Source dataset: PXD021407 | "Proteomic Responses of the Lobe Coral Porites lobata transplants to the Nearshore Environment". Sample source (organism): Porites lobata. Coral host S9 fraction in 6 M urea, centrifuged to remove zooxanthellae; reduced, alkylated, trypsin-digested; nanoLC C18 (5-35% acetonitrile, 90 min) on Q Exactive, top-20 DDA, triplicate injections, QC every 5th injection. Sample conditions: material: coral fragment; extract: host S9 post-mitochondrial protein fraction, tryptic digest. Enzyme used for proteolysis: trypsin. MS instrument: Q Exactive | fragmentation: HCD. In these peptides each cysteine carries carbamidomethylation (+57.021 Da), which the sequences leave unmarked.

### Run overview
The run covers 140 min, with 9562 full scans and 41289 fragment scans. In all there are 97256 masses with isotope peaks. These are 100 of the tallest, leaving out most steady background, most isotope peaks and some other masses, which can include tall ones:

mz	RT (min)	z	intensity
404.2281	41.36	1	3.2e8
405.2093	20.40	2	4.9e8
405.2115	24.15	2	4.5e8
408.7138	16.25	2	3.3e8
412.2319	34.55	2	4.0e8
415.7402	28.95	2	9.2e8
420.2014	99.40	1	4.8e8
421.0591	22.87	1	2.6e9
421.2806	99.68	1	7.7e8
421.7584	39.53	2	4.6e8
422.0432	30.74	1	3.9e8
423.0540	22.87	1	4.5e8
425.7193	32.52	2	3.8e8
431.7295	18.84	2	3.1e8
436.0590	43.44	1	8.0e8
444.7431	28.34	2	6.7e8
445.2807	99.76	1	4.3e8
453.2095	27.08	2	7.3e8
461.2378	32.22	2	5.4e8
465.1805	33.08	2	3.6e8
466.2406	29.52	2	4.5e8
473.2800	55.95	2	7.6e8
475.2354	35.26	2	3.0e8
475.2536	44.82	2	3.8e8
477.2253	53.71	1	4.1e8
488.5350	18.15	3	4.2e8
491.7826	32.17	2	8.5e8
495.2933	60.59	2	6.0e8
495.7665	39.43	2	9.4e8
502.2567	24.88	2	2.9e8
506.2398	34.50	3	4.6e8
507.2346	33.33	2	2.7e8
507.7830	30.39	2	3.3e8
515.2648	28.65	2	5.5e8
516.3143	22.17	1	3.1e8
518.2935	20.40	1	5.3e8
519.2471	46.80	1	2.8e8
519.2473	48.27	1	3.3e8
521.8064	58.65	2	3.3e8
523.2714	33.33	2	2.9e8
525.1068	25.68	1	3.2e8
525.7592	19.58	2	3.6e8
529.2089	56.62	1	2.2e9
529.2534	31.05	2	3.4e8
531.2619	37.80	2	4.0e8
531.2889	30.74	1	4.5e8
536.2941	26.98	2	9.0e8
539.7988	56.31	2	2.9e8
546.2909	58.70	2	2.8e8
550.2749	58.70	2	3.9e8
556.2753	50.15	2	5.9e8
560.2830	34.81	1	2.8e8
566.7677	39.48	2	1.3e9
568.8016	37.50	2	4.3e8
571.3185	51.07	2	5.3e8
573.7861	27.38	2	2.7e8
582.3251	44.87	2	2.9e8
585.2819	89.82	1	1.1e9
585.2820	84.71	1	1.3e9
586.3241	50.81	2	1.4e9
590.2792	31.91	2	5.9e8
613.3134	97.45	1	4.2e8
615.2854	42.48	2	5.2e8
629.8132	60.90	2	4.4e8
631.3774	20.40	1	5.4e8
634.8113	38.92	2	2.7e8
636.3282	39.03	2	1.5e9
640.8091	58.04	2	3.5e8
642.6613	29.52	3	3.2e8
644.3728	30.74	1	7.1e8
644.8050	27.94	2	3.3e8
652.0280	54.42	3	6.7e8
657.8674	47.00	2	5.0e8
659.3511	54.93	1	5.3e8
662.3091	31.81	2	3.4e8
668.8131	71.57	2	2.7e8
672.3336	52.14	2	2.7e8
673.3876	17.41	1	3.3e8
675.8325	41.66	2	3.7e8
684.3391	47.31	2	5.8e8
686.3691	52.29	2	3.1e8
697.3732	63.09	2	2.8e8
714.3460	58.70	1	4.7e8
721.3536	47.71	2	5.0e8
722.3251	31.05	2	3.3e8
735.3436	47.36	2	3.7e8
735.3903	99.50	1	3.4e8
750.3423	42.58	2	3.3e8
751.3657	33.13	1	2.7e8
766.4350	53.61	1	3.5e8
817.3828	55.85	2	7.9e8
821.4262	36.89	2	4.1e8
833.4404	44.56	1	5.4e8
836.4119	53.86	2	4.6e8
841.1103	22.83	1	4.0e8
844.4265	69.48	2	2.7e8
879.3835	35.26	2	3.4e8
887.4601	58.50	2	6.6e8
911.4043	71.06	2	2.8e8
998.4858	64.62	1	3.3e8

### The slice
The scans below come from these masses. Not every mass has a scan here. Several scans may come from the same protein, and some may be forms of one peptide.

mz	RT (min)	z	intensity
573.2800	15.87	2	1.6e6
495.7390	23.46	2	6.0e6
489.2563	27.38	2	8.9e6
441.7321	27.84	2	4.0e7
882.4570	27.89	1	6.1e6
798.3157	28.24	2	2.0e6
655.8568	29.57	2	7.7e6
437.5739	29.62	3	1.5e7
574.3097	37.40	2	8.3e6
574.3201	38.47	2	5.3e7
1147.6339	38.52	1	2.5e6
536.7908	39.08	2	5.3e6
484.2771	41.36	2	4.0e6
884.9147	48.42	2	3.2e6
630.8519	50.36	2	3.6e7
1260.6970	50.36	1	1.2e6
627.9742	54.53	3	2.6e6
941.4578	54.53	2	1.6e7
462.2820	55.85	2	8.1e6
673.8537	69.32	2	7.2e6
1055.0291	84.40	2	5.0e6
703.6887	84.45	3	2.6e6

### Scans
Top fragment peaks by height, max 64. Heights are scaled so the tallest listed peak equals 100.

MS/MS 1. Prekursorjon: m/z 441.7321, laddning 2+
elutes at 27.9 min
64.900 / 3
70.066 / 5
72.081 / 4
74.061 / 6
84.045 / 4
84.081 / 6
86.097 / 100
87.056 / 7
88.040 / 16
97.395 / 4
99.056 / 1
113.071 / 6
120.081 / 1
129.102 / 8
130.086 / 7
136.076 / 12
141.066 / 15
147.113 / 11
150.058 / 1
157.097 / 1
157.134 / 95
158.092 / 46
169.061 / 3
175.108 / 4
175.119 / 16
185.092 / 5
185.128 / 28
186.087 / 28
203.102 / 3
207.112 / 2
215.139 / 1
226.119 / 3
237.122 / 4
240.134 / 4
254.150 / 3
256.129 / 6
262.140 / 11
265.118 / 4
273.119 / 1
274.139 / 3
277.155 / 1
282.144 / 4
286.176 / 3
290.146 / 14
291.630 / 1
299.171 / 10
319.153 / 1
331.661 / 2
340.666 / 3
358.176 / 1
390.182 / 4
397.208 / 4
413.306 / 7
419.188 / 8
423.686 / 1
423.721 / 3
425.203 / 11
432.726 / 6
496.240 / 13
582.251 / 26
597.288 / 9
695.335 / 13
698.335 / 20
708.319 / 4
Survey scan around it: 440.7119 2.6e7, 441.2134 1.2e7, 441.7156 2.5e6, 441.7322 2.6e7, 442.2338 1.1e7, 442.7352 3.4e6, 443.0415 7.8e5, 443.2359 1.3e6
Likeliest peptide: ALTTAYDK
Confidence: 0.99
Explained peaks:
147.113  y1
262.140  y2
425.203  y3
496.240  y4
597.288  y5
698.335  y6
185.128  b2
286.176  b3
129.102  y1-H2O
130.086  y1-NH3
290.146  y5-H2O++
340.666  y6-H2O++
397.208  y7-H2O++
157.134  a2
432.726  prec-H2O++
175.108  internal TT-CO
185.092  internal TT-H2O
203.102  internal TT
215.139  internal LT
256.129  internal TTA-H2O
274.139  internal TTA
74.061  T immonium
84.081  K-NH3 immonium
86.097  L/I immonium
88.040  D immonium
136.076  Y immonium

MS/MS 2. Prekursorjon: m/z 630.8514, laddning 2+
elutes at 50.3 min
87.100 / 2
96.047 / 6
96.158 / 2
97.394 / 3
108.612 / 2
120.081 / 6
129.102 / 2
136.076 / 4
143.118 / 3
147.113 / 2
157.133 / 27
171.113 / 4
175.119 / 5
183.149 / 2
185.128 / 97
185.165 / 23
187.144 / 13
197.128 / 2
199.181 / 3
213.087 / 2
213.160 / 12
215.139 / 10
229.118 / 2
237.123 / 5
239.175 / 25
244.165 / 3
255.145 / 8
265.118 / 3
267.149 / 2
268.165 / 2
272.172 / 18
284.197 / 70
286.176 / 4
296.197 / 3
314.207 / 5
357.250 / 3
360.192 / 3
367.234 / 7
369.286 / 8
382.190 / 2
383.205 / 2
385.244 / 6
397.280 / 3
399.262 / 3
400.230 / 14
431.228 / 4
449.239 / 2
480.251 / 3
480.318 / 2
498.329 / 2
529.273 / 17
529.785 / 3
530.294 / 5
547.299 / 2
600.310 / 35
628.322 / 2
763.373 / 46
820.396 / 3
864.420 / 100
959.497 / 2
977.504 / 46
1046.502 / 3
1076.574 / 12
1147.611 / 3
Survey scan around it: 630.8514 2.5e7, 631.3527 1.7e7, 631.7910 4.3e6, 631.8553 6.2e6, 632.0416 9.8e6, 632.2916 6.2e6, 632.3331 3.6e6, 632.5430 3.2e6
Likeliest peptide: LAVITYAEQPR
Confidence: 0.99
Explained peaks:
175.119  y1
272.172  y2
400.230  y3
529.273  y4
600.310  y5
763.373  y6
382.190  y6++
864.420  y7
977.504  y8
1076.574  y9
1147.611  y10
185.128  b2
284.197  b3
397.280  b4
498.329  b5
255.145  y2-NH3
383.205  y3-NH3
959.497  y8-H2O
480.251  y8-H2O++
529.785  y9-H2O++
480.318  b5-H2O
157.133  a2
369.286  a4
143.118  internal AV-CO
171.113  internal AV
185.165  internal VI-CO
187.144  internal IT-CO
197.128  internal IT-H2O
213.160  internal VI
215.139  internal IT
237.123  internal TY-CO
265.118  internal TY
296.197  internal VIT-H2O
314.207  internal VIT
385.244  internal AVIT
449.239  internal ITYA
136.076  Y immonium

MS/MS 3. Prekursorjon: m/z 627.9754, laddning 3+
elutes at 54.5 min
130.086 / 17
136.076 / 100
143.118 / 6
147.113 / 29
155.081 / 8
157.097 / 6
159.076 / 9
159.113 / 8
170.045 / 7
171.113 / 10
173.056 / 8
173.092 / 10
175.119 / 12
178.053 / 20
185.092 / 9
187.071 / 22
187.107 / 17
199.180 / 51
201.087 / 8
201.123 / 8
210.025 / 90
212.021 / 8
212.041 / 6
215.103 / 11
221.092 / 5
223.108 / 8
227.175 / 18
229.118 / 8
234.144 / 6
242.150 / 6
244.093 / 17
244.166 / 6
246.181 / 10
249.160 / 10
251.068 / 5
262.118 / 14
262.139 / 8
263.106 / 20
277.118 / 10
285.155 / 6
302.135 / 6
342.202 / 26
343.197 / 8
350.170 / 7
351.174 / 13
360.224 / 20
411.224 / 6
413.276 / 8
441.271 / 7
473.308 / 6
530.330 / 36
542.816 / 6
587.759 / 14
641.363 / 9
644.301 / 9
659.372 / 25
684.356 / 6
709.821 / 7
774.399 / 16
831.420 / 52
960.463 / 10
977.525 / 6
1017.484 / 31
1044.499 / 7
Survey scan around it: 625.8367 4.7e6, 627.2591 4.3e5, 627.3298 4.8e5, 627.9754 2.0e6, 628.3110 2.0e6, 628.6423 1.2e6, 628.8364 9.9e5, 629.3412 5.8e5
Likeliest peptide: LIDVSSSYGEGDEGLNVK
Confidence: 0.99
Explained peaks:
147.113  y1
246.181  y2
360.224  y3
473.308  y4
530.330  y5
659.372  y6
774.399  y7
831.420  y8
960.463  y9
1017.484  y10
227.175  b2
342.202  b3
441.271  b4
130.086  y1-NH3
343.197  y3-NH3
641.363  y6-H2O
684.356  b7-H2O
199.180  a2
413.276  a4
143.118  internal GL-CO
159.076  internal GE-CO
159.113  internal VS-CO
171.113  internal GL
173.056  internal GD
187.071  internal GE
187.107  internal VS
201.123  internal ID-CO
215.103  internal DV
221.092  internal YG
229.118  internal ID
244.093  internal GEG
285.155  internal GLN
302.135  internal DVS
136.076  Y immonium

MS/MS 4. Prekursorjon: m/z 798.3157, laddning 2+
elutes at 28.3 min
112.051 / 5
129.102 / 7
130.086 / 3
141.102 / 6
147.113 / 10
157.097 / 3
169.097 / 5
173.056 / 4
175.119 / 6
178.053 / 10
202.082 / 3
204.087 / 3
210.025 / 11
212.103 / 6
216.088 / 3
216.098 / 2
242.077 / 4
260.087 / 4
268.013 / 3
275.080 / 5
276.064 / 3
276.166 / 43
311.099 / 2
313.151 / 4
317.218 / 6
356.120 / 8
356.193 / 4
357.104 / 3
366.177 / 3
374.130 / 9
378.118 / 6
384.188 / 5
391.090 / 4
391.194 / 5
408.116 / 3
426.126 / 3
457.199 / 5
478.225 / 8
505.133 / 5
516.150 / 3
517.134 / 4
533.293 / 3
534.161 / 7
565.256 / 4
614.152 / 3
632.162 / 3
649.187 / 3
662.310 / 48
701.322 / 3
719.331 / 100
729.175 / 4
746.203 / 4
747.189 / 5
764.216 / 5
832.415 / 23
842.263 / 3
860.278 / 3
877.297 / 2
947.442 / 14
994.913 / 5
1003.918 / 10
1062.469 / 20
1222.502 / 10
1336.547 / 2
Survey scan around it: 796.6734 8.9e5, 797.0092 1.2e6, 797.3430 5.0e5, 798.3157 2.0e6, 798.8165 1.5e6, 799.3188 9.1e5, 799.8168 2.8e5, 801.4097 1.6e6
Likeliest peptide: DGSNCDDLGPSSDTR
Confidence: 0.99
Explained peaks:
175.119  y1
276.166  y2
391.194  y3
478.225  y4
565.256  y5
662.310  y6
719.331  y7
832.415  y8
947.442  y9
1062.469  y10
1222.502  y11
1336.547  y12
173.056  b2
260.087  b3
374.130  b4
534.161  b5
649.187  b6
764.216  b7
877.297  b8
701.322  y7-H2O
242.077  b3-H2O
356.120  b4-H2O
357.104  b4-NH3
516.150  b5-H2O
517.134  b5-NH3
632.162  b6-NH3
746.203  b7-H2O
747.189  b7-NH3
860.278  b8-NH3
202.082  internal SN
275.080  internal NC
276.064  internal CD
391.090  internal CDD
505.133  internal NCDD

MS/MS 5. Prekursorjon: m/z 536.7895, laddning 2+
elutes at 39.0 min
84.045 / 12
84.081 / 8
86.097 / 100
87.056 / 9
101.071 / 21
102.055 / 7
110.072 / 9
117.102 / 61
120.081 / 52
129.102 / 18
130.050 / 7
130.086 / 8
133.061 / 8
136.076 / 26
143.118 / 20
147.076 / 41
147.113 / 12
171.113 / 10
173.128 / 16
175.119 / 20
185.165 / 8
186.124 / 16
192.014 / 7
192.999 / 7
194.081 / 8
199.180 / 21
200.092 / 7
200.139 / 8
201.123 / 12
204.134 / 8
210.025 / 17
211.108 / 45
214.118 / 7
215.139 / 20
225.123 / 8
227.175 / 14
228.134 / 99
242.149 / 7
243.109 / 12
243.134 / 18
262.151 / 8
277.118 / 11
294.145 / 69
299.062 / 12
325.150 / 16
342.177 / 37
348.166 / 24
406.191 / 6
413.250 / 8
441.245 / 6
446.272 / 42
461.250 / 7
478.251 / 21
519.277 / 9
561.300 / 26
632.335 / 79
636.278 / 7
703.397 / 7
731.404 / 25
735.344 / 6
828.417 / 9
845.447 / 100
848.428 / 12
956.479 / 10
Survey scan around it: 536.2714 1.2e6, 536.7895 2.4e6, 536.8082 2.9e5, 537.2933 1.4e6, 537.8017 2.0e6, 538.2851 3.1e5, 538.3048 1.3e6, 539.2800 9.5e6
Likeliest peptide: VQNVADALSR
Confidence: 0.99
Explained peaks:
175.119  y1
262.151  y2
446.272  y4
561.300  y5
632.335  y6
731.404  y7
845.447  y8
228.134  b2
342.177  b3
441.245  b4
828.417  y8-NH3
956.479  y9-NH3
478.251  y9-H2O++
211.108  b2-NH3
325.150  b3-NH3
200.139  a2
413.250  a4
143.118  internal VA-CO
171.113  internal VA
173.128  internal LS-CO
186.124  internal NV-CO
201.123  internal LS
214.118  internal NV
243.109  internal QN
84.045  Q-NH3 immonium
86.097  L/I immonium
87.056  N immonium
101.071  Q immonium

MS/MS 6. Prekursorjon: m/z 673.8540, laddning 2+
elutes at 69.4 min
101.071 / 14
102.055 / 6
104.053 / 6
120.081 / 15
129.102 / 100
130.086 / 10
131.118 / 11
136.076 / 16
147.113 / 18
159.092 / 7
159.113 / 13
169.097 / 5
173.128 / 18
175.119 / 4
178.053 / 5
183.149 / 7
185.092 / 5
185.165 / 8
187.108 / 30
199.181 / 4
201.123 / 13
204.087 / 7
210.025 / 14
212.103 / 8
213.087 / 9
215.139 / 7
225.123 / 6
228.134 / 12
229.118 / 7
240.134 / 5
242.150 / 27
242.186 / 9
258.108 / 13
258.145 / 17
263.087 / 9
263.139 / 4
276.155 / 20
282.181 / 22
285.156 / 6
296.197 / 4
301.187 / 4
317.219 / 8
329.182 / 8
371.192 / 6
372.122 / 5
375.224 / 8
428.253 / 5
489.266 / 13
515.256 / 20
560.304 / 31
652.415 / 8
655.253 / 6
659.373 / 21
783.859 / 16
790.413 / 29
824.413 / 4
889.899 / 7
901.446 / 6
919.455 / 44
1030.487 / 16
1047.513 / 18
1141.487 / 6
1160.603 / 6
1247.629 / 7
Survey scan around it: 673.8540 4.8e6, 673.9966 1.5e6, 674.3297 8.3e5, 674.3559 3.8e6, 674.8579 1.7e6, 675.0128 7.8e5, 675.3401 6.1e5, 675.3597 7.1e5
Likeliest peptide: VSLQEMVANVEK
Confidence: 0.99
Explained peaks:
147.113  y1
276.155  y2
375.224  y3
489.266  y4
560.304  y5
659.373  y6
790.413  y7
919.455  y8
1047.513  y9
1160.603  y10
1247.629  y11
187.108  b2
428.253  b4
129.102  y1-H2O
130.086  y1-NH3
258.145  y2-H2O
901.446  y8-H2O
1030.487  y9-NH3
515.256  y9-H2O++
169.097  b2-H2O
282.181  b3-H2O
159.113  a2
173.128  internal SL-CO
201.123  internal SL
229.118  internal VE
242.150  internal LQ
258.108  internal QE
285.156  internal VAN
329.182  internal SLQ
371.192  internal LQE
101.071  Q immonium
102.055  E immonium
104.053  M immonium

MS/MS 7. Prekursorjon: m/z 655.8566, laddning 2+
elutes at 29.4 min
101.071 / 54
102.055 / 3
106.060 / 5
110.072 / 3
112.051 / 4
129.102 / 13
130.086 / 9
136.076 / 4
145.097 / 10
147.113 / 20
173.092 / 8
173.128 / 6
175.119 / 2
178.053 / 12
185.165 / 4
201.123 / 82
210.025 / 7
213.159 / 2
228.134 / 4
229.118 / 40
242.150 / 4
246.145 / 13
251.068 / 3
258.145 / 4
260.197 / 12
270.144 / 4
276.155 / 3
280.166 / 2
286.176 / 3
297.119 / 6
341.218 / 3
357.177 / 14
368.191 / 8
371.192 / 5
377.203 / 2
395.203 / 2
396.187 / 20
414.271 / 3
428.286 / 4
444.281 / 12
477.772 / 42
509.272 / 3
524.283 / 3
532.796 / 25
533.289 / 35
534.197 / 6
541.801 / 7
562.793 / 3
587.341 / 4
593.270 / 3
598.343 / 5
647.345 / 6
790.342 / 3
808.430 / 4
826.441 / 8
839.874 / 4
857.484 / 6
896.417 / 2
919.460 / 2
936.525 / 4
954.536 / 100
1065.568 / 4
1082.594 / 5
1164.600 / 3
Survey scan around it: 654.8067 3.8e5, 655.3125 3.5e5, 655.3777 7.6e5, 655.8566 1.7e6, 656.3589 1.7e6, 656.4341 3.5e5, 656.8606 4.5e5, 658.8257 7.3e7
Likeliest peptide: DIQPGGRPLTEK
Confidence: 0.99
Explained peaks:
147.113  y1
276.155  y2
377.203  y3
587.341  y5
857.484  y8
954.536  y9
477.772  y9++
1082.594  y10
541.801  y10++
598.343  y11++
229.118  b2
357.177  b3
1164.600  b11
129.102  y1-H2O
130.086  y1-NH3
258.145  y2-H2O
936.525  y9-H2O
1065.568  y10-NH3
532.796  y10-H2O++
533.289  y10-NH3++
509.272  b10-H2O++
201.123  a2
647.345  prec-NH3++
242.150  internal IQ
101.071  Q immonium
102.055  E immonium

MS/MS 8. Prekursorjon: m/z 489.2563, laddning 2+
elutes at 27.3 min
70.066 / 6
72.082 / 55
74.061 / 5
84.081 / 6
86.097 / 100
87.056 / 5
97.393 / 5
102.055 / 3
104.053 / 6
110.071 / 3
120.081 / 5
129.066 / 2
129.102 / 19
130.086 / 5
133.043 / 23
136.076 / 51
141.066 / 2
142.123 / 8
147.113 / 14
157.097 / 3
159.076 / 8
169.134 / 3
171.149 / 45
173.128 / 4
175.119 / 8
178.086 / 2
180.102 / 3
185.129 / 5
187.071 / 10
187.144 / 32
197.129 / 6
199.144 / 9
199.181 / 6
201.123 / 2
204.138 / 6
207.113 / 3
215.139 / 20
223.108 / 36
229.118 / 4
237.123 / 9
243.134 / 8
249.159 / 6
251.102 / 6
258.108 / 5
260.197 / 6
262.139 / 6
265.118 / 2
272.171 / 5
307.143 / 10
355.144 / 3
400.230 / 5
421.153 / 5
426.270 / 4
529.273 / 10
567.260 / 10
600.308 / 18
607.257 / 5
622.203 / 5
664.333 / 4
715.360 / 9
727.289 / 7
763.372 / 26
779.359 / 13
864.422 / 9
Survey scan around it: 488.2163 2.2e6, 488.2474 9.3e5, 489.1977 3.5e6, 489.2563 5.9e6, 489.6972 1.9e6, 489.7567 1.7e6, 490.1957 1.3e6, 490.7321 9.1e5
Relative to scan 2, the neutral mass is about 283.19 Da lighter. Recurring here: that scan's y1, y2, y3, y4, y5, y6 and y7. Moved by the same mass: scan 2's b5 to 215.139 (b2 here).
Likeliest peptide: ITYAEQPR
Confidence: 0.99
Explained peaks:
175.119  y1
272.171  y2
400.230  y3
529.273  y4
600.308  y5
763.372  y6
864.422  y7
215.139  b2
197.129  b2-H2O
187.144  a2
237.123  internal TY-CO
258.108  internal EQ
265.118  internal TY
70.066  P immonium
74.061  T immonium
86.097  L/I immonium
102.055  E immonium
136.076  Y immonium

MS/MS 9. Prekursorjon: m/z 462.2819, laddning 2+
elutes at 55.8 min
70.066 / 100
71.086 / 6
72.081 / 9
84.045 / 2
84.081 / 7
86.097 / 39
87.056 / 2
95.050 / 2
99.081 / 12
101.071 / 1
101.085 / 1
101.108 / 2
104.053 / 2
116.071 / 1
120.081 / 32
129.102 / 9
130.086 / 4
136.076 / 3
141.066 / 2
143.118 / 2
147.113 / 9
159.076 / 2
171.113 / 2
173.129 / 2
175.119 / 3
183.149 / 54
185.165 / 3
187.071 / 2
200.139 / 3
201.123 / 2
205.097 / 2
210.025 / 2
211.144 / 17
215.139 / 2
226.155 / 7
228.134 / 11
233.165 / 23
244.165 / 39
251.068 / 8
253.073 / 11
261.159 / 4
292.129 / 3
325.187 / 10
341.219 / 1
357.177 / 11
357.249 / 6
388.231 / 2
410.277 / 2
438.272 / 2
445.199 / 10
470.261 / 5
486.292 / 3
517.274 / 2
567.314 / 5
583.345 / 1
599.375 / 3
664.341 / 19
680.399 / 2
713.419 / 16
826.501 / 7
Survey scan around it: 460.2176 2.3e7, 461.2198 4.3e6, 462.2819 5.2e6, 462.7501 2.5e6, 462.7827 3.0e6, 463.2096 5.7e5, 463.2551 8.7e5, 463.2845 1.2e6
Likeliest peptide: PLNIELPK
Confidence: 0.90
Explained peaks:
147.113  y1
244.165  y2
357.249  y3
486.292  y4
599.375  y5
713.419  y6
826.501  y7
211.144  b2
325.187  b3
438.272  b4
567.314  b5
680.399  b6
129.102  y1-H2O
130.086  y1-NH3
226.155  y2-H2O
183.149  a2
410.277  a4
200.139  internal LN-CO
228.134  internal LN
341.219  internal LNI
357.177  internal NIE
470.261  internal LNIE
70.066  P immonium
84.045  E-H2O immonium
84.081  K-NH3 immonium
86.097  L/I immonium
87.056  N immonium
101.108  K immonium

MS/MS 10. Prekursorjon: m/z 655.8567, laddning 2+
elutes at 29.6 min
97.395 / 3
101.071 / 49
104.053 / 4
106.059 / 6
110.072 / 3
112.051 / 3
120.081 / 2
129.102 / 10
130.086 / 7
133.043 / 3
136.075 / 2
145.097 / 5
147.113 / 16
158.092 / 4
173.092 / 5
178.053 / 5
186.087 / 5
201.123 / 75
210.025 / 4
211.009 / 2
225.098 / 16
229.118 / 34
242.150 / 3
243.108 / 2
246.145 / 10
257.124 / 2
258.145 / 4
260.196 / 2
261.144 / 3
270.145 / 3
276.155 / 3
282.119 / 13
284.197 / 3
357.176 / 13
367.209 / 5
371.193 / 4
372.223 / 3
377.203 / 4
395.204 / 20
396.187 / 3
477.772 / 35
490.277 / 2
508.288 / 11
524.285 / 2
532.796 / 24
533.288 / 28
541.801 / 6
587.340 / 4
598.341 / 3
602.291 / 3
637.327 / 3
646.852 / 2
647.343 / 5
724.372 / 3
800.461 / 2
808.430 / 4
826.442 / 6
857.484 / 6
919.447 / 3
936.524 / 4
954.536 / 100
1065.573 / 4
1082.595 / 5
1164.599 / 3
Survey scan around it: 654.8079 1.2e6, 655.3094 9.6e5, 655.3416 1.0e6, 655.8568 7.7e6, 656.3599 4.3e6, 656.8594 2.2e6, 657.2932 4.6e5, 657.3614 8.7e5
The same precursor as scan 7 and at about the same time. The peaks in common include that scan's y3, y5, y8, y9, y9++, y10, y10++ and y11++.
Likeliest peptide: DIQPGGRPLTEK
Confidence: 0.99
Explained peaks:
147.113  y1
276.155  y2
377.203  y3
587.340  y5
372.223  y6++
800.461  y7
857.484  y8
954.536  y9
477.772  y9++
1082.595  y10
541.801  y10++
598.341  y11++
229.118  b2
357.176  b3
724.372  b7
1164.599  b11
129.102  y1-H2O
130.086  y1-NH3
258.145  y2-H2O
936.524  y9-H2O
1065.573  y10-NH3
532.796  y10-H2O++
533.288  y10-NH3++
201.123  a2
646.852  prec-H2O++
647.343  prec-NH3++
242.150  internal IQ
101.071  Q immonium

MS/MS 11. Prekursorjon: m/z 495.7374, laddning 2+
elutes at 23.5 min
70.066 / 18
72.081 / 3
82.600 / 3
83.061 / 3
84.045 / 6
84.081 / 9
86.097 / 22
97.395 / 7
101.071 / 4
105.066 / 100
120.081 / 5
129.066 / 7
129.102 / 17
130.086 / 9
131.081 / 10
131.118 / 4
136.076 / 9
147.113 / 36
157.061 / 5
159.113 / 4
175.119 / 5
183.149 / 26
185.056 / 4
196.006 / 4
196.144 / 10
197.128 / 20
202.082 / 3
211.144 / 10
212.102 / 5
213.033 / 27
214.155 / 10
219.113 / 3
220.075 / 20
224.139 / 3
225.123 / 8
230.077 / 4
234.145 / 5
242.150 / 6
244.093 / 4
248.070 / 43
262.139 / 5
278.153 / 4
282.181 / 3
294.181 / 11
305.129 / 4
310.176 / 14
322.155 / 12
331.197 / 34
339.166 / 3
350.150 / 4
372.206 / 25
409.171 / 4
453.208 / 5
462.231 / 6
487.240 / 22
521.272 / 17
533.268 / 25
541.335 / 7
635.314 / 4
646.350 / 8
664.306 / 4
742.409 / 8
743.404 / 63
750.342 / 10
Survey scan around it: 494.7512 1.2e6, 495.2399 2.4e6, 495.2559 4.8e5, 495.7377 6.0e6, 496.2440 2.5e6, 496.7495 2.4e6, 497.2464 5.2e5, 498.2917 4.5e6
Likeliest peptide: SCSN(deam)PIPSK
Confidence: 0.50
Other possibilities: SCSNPIPSK via the M+1 peak (0.40)
Explained peaks for the leading candidate:
147.113  y1
234.145  y2
331.197  y3
541.335  y5
248.070  b2
129.102  y1-H2O
130.086  y1-NH3
220.075  a2
70.066  P immonium
84.081  K-NH3 immonium
86.097  L/I immonium

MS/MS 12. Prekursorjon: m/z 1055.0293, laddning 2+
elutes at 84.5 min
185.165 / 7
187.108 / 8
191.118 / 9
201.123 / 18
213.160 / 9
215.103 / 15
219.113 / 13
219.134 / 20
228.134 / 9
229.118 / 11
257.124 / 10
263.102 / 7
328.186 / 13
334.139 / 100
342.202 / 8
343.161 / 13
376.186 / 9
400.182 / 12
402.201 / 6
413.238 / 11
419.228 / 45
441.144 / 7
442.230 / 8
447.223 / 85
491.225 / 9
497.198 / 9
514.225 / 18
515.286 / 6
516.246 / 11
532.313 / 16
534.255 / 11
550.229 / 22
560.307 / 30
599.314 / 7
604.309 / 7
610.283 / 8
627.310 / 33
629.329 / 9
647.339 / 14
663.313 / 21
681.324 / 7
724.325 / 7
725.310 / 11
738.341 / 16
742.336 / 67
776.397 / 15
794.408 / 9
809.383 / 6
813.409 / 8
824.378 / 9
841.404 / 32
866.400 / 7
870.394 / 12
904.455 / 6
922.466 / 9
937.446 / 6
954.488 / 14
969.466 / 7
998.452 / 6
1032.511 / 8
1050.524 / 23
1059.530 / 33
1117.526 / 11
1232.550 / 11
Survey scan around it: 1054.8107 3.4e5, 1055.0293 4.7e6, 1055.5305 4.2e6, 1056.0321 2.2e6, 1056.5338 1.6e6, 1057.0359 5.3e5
Likeliest peptide: AFDIISFQQPSSQNIDVLS
Confidence: 0.99
Explained peaks:
219.134  y2
1059.530  y10
219.113  b2
334.139  b3
447.223  b4
560.307  b5
647.339  b6
794.408  b7
922.466  b8
1050.524  b9
201.123  y2-H2O
629.329  b6-H2O
776.397  b7-H2O
904.455  b8-H2O
1032.511  b9-H2O
191.118  a2
419.228  a4
532.313  a5
328.186  internal IDV
342.202  internal DII
343.161  internal NID
376.186  internal FDI
400.182  internal QPSS
442.230  internal NIDV
491.225  internal SFQQ
514.225  internal PSSQN
627.310  internal PSSQNI

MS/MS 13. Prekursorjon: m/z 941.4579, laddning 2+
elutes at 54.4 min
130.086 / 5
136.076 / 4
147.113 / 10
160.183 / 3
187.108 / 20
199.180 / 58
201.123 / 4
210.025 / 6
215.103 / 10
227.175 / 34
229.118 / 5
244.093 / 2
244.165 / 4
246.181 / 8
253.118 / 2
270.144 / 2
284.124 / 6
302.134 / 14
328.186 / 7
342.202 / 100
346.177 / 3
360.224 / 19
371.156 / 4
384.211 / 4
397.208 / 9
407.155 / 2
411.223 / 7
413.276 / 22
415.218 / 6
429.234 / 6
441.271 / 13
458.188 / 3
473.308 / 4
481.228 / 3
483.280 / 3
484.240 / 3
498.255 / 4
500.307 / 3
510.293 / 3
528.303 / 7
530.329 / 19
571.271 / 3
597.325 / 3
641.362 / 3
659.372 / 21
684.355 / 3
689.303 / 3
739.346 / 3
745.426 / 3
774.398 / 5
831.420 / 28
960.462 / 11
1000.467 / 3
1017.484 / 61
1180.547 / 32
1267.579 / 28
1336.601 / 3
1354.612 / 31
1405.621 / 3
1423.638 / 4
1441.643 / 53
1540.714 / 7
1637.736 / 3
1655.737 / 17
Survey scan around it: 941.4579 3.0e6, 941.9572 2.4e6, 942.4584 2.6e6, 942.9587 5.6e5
Same neutral mass as scan 3, at another charge and at about the same time. Recurring here: scan 3's y3, y4, y5, y6, y7, y8, y9 and y10.
Likeliest peptide: LIDVSSSYGEGDEGLNVK
Confidence: 0.99
Explained peaks:
147.113  y1
246.181  y2
360.224  y3
473.308  y4
530.329  y5
659.372  y6
774.398  y7
831.420  y8
960.462  y9
1017.484  y10
1180.547  y11
1267.579  y12
1354.612  y13
1441.643  y14
1540.714  y15
1655.737  y16
227.175  b2
342.202  b3
441.271  b4
528.303  b5
130.086  y1-NH3
641.362  y6-H2O
1336.601  y13-H2O
1423.638  y14-H2O
1637.736  y16-H2O
510.293  b5-H2O
597.325  b6-H2O
684.355  b7-H2O
199.180  a2
413.276  a4
500.307  a5
187.108  internal VS
201.123  internal ID-CO
215.103  internal DV
229.118  internal ID
244.093  internal GEG
284.124  internal DVS-H2O
302.134  internal DVS
328.186  internal IDV
407.155  internal YGEG
415.218  internal IDVS
136.076  Y immonium

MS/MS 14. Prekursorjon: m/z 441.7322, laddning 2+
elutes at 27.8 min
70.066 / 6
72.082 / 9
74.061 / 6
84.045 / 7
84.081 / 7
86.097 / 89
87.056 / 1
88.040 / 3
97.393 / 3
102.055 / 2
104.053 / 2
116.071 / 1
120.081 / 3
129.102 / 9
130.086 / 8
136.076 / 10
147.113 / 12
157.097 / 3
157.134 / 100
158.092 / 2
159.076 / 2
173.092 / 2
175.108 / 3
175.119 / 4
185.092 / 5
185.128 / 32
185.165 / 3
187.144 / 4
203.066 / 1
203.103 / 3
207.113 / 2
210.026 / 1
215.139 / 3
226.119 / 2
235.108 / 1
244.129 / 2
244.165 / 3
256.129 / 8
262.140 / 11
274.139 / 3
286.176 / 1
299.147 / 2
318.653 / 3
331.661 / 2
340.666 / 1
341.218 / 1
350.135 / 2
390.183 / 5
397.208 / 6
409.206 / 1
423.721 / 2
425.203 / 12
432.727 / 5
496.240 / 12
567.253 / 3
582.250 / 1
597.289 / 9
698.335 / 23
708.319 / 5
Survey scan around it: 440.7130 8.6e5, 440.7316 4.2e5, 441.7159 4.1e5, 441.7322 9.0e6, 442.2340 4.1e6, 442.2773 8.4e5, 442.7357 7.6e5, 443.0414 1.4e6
Same precursor as scan 1 and at about the same time. The peaks in common include that scan's b2, b3, y1, y2, y3, y4, y5 and y6.
Likeliest peptide: ALTTAYDK
Confidence: 0.99
Explained peaks:
147.113  y1
262.140  y2
425.203  y3
496.240  y4
597.289  y5
299.147  y5++
698.335  y6
185.128  b2
286.176  b3
129.102  y1-H2O
130.086  y1-NH3
244.129  y2-H2O
340.666  y6-H2O++
397.208  y7-H2O++
157.134  a2
432.727  prec-H2O++
173.092  internal TA
175.108  internal TT-CO
185.092  internal TT-H2O
187.144  internal LT-CO
203.103  internal TT
207.113  internal AY-CO
215.139  internal LT
235.108  internal AY
256.129  internal TTA-H2O
274.139  internal TTA
350.135  internal AYD
74.061  T immonium
84.081  K-NH3 immonium
86.097  L/I immonium
88.040  D immonium
136.076  Y immonium

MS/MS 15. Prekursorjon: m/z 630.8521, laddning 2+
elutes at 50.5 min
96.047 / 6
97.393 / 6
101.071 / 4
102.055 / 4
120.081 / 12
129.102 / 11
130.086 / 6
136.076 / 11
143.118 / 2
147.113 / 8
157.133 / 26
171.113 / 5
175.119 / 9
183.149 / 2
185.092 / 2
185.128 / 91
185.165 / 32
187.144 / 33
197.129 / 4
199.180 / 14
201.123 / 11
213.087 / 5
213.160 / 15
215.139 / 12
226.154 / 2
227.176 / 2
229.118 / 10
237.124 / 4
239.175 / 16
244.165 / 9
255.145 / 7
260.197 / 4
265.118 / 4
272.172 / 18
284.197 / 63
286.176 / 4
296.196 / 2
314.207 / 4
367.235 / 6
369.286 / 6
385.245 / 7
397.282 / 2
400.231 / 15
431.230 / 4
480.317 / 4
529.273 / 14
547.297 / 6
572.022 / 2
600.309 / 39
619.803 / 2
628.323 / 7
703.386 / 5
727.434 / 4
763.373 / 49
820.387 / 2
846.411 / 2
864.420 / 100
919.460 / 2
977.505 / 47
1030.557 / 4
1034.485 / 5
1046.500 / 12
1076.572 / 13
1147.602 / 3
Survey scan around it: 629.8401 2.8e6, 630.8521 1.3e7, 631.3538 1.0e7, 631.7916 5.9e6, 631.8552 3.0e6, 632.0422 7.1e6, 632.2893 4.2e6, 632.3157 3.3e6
The same precursor as scan 2 and at about the same time. Shared peaks include that scan's y3, y4, y5, y6, y7, y8, y9 and y10.
Likeliest peptide: LAVITYAEQPR
Confidence: 0.99
Explained peaks:
175.119  y1
272.172  y2
400.231  y3
529.273  y4
600.309  y5
763.373  y6
864.420  y7
977.505  y8
1076.572  y9
1147.602  y10
185.128  b2
284.197  b3
397.282  b4
255.145  y2-NH3
846.411  y7-H2O
480.317  b5-H2O
157.133  a2
369.286  a4
143.118  internal AV-CO
171.113  internal AV
185.165  internal VI-CO
187.144  internal IT-CO
197.129  internal IT-H2O
213.160  internal VI
215.139  internal IT
237.124  internal TY-CO
265.118  internal TY
296.196  internal VIT-H2O
314.207  internal VIT
385.245  internal AVIT
101.071  Q immonium
102.055  E immonium
136.076  Y immonium

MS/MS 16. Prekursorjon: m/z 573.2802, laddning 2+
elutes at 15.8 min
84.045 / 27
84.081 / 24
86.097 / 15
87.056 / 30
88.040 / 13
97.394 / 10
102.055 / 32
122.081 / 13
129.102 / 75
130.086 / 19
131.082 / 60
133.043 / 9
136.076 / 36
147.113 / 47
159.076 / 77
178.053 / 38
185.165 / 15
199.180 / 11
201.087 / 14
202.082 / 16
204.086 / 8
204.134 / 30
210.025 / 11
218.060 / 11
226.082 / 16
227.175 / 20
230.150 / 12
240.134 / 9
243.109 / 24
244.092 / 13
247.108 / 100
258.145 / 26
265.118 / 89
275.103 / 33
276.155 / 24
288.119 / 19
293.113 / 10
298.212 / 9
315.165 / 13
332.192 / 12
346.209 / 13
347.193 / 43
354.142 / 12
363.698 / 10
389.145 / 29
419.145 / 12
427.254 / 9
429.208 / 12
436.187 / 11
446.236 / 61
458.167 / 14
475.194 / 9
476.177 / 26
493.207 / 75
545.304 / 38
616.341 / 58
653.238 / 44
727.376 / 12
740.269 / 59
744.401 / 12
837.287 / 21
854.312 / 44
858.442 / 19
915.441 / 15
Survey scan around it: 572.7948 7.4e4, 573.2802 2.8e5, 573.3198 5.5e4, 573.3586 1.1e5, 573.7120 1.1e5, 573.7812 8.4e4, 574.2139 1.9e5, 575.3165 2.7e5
Likeliest peptide: SAENQAVNQGK
Confidence: 0.99
Explained peaks:
147.113  y1
204.134  y2
332.192  y3
446.236  y4
545.304  y5
616.341  y6
744.401  y7
858.442  y8
159.076  b2
288.119  b3
129.102  y1-H2O
130.086  y1-NH3
315.165  y3-NH3
429.208  y4-NH3
727.376  y7-NH3
131.082  a2
84.045  E-H2O immonium
84.081  K-NH3 immonium
87.056  N immonium
102.055  E immonium

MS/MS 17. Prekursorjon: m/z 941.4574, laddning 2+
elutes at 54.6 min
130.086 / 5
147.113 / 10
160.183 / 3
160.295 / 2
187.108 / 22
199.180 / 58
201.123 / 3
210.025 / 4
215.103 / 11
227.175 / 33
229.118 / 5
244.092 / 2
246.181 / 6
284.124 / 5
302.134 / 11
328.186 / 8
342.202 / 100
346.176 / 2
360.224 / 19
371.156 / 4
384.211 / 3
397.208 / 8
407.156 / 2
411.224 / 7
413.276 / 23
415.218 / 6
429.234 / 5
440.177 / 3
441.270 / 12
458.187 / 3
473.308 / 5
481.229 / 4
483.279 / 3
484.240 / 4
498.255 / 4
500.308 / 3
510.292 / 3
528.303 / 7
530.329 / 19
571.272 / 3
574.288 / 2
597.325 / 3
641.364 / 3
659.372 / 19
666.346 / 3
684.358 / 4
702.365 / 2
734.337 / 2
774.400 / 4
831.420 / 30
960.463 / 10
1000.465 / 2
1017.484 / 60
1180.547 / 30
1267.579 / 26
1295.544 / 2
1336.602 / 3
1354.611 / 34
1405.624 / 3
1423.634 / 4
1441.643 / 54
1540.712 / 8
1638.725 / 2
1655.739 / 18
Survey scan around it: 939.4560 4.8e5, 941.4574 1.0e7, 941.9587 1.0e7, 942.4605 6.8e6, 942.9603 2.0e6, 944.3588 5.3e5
The same precursor as scan 13 and at about the same time. Recurring here: scan 13's y9, y10, y11, y12, y13, y14, y15 and y16.
Likeliest peptide: LIDVSSSYGEGDEGLNVK
Confidence: 0.99
Explained peaks:
147.113  y1
246.181  y2
360.224  y3
473.308  y4
530.329  y5
659.372  y6
774.400  y7
831.420  y8
960.463  y9
1017.484  y10
1180.547  y11
1267.579  y12
1354.611  y13
1441.643  y14
1540.712  y15
1655.739  y16
227.175  b2
342.202  b3
441.270  b4
528.303  b5
702.365  b7
130.086  y1-NH3
641.364  y6-H2O
1000.465  y10-NH3
1336.602  y13-H2O
1423.634  y14-H2O
1638.725  y16-NH3
510.292  b5-H2O
597.325  b6-H2O
684.358  b7-H2O
199.180  a2
413.276  a4
500.308  a5
187.108  internal VS
201.123  internal ID-CO
215.103  internal DV
229.118  internal ID
244.092  internal GEG
284.124  internal DVS-H2O
302.134  internal DVS
328.186  internal IDV
407.156  internal YGEG
415.218  internal IDVS

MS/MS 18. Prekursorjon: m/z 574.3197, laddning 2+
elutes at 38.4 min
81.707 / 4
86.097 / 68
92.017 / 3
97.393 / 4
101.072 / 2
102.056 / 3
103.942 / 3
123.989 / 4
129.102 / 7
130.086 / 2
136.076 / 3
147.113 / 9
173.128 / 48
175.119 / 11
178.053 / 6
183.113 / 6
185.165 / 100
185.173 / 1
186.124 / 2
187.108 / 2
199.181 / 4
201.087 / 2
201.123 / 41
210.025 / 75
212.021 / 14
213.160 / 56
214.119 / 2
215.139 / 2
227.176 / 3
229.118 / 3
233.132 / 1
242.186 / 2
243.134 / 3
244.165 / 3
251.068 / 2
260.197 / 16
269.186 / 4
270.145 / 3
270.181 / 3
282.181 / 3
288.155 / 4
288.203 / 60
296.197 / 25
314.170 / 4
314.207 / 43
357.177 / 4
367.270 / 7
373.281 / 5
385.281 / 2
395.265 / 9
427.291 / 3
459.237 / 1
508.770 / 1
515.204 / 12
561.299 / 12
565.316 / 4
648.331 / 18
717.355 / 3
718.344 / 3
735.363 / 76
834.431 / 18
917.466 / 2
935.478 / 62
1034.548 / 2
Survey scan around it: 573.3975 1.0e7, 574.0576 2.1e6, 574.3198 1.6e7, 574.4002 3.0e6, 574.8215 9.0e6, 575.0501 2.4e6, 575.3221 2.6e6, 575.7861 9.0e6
Likeliest peptide: LVTVSSGTDIR
Confidence: 0.99
Explained peaks:
175.119  y1
288.203  y2
561.299  y5
648.331  y6
735.363  y7
834.431  y8
935.478  y9
1034.548  y10
213.160  b2
314.207  b3
717.355  y7-H2O
917.466  y9-H2O
459.237  y9-H2O++
508.770  y10-H2O++
296.197  b3-H2O
395.265  b4-H2O
185.165  a2
565.316  prec-H2O++
173.128  internal VT-CO
183.113  internal VT-H2O
187.108  internal VS
201.123  internal VT
229.118  internal DI
270.145  internal TVS-H2O
288.155  internal TVS
86.097  L/I immonium

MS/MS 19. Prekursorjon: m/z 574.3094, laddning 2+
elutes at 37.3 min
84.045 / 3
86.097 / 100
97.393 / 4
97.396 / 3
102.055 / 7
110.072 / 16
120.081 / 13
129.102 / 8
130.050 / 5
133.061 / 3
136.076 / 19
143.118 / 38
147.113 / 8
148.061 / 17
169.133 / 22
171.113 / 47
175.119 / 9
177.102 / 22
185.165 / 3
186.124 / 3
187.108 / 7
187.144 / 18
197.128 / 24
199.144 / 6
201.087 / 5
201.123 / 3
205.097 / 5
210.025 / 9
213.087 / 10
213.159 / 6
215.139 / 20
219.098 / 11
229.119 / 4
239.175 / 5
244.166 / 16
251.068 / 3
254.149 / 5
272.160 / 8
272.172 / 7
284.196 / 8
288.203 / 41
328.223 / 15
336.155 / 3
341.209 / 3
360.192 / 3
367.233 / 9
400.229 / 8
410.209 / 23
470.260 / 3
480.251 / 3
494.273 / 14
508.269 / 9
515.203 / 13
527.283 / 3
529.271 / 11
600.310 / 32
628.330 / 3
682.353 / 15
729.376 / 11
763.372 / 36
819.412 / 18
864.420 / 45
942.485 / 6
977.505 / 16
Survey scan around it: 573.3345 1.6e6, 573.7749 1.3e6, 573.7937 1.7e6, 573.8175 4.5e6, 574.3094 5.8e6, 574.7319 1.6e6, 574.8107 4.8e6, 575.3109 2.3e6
Compared with scan 2, the neutral mass is about 113.08 Da lighter. Shared peaks include scan 2's y1, y2, y3, y4, y5, y6, y7 and y8. Shifted by that mass: scan 2's b3 to 171.113 (b2 here), b4 to 284.196 (b3 here).
Likeliest peptide: AVITYAEQPR
Confidence: 0.99
Explained peaks:
175.119  y1
272.172  y2
400.229  y3
529.271  y4
600.310  y5
763.372  y6
864.420  y7
977.505  y8
171.113  b2
284.196  b3
480.251  y8-H2O++
367.233  b4-H2O
143.118  a2
185.165  internal VI-CO
187.144  internal IT-CO
197.128  internal IT-H2O
201.087  internal AE
213.159  internal VI
215.139  internal IT
336.155  internal TYA
84.045  E-H2O immonium
86.097  L/I immonium
102.055  E immonium
136.076  Y immonium

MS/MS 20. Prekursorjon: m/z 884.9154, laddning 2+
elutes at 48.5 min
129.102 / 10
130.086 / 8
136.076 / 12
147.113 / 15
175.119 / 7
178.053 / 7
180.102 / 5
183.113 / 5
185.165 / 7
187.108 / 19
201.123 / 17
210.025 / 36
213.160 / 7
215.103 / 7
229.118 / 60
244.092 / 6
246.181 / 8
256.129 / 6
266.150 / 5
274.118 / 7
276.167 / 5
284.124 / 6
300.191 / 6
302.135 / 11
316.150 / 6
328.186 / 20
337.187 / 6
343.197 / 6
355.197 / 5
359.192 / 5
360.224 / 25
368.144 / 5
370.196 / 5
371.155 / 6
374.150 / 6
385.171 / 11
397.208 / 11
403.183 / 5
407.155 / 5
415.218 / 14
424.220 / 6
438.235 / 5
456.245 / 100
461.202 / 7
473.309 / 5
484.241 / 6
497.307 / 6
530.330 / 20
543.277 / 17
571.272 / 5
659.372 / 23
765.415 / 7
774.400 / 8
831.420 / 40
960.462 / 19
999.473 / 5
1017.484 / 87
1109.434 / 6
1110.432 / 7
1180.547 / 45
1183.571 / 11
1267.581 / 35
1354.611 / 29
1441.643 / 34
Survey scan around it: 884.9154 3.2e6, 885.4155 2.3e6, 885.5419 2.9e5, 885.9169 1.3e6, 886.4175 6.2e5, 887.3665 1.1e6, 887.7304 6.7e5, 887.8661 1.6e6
Against scan 17, this peptide measures about 113.08 Da lighter. Recurring here: scan 17's y7, y8, y9, y10, y11, y12, y13 and y14. Shifted by that mass: that scan's b3 to 229.118 (b2 here), b4 to 328.186 (b3 here), b5 to 415.218 (b4 here).
Likeliest peptide: IDVSSSYGEGDEGLNVK
Confidence: 0.99
Explained peaks:
147.113  y1
246.181  y2
360.224  y3
473.309  y4
530.330  y5
659.372  y6
774.400  y7
831.420  y8
960.462  y9
1017.484  y10
1180.547  y11
1267.581  y12
1354.611  y13
1441.643  y14
229.118  b2
328.186  b3
415.218  b4
129.102  y1-H2O
130.086  y1-NH3
343.197  y3-NH3
999.473  y10-H2O
397.208  b4-H2O
484.241  b5-H2O
571.272  b6-H2O
201.123  a2
300.191  a3
187.108  internal VS
215.103  internal DV
244.092  internal GEG
284.124  internal DVS-H2O
302.135  internal DVS
407.155  internal YGEG
136.076  Y immonium

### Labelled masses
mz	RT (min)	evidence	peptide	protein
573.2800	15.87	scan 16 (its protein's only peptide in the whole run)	SAENQAVNQGK	Uncharacterized protein (A0ABN8QU44) (rests on one peptide)
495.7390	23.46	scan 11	SCSN(deam)PIPSK (uncertain)	VWFA domain-containing protein (A0ABN8MNT5)
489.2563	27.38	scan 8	ITYAEQPR	VWFA domain-containing protein (A0ABN8MNT5)
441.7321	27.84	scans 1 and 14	ALTTAYDK	VWFA domain-containing protein (A0ABN8MNT5)
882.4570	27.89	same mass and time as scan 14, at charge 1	ALTTAYDK	VWFA domain-containing protein (A0ABN8MNT5)
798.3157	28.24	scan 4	DGSNCDDLGPSSDTR	VWFA domain-containing protein (A0ABN8MNT5)
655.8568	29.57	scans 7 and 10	DIQPGGRPLTEK	VWFA domain-containing protein (A0ABN8MNT5)
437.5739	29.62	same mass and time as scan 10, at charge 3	DIQPGGRPLTEK	VWFA domain-containing protein (A0ABN8MNT5)
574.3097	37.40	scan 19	AVITYAEQPR	VWFA domain-containing protein (A0ABN8MNT5)
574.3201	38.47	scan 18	LVTVSSGTDIR	VWFA domain-containing protein (A0ABN8MNT5)
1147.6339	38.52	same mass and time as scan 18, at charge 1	LVTVSSGTDIR	VWFA domain-containing protein (A0ABN8MNT5)
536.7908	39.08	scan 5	VQNVADALSR	VWFA domain-containing protein (A0ABN8MNT5)
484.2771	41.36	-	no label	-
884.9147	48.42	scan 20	IDVSSSYGEGDEGLNVK	VWFA domain-containing protein (A0ABN8MNT5)
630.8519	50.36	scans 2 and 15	LAVITYAEQPR	VWFA domain-containing protein (A0ABN8MNT5)
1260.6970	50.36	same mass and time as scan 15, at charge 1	LAVITYAEQPR	VWFA domain-containing protein (A0ABN8MNT5)
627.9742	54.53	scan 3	LIDVSSSYGEGDEGLNVK	VWFA domain-containing protein (A0ABN8MNT5)
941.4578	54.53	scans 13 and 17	LIDVSSSYGEGDEGLNVK	VWFA domain-containing protein (A0ABN8MNT5)
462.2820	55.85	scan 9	PLNIELPK	Peptidase M1 leukotriene A4 hydrolase/aminopeptidase C-terminal domain-containing protein (A0ABN8R7U0)
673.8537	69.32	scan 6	VSLQEMVANVEK	VWFA domain-containing protein (A0ABN8MNT5)
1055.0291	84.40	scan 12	AFDIISFQQPSSQNIDVLS	VWFA domain-containing protein (A0ABN8MNT5)
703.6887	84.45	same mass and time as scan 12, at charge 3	AFDIISFQQPSSQNIDVLS	VWFA domain-containing protein (A0ABN8MNT5)

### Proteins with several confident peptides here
- Scans 1, 2, 3, 4, 5, 6, 7, 8, 10, 11, 12, 13, 14, 15, 17, 18, 19 and 20: 13 peptides of VWFA domain-containing protein (PLOB_00000062, A0ABN8MNT5). These scans cover residues 34-51, 70-80, 106-125, 182-191, 229-252, 632-650, 722-732 and 748-759 of its 767 residues.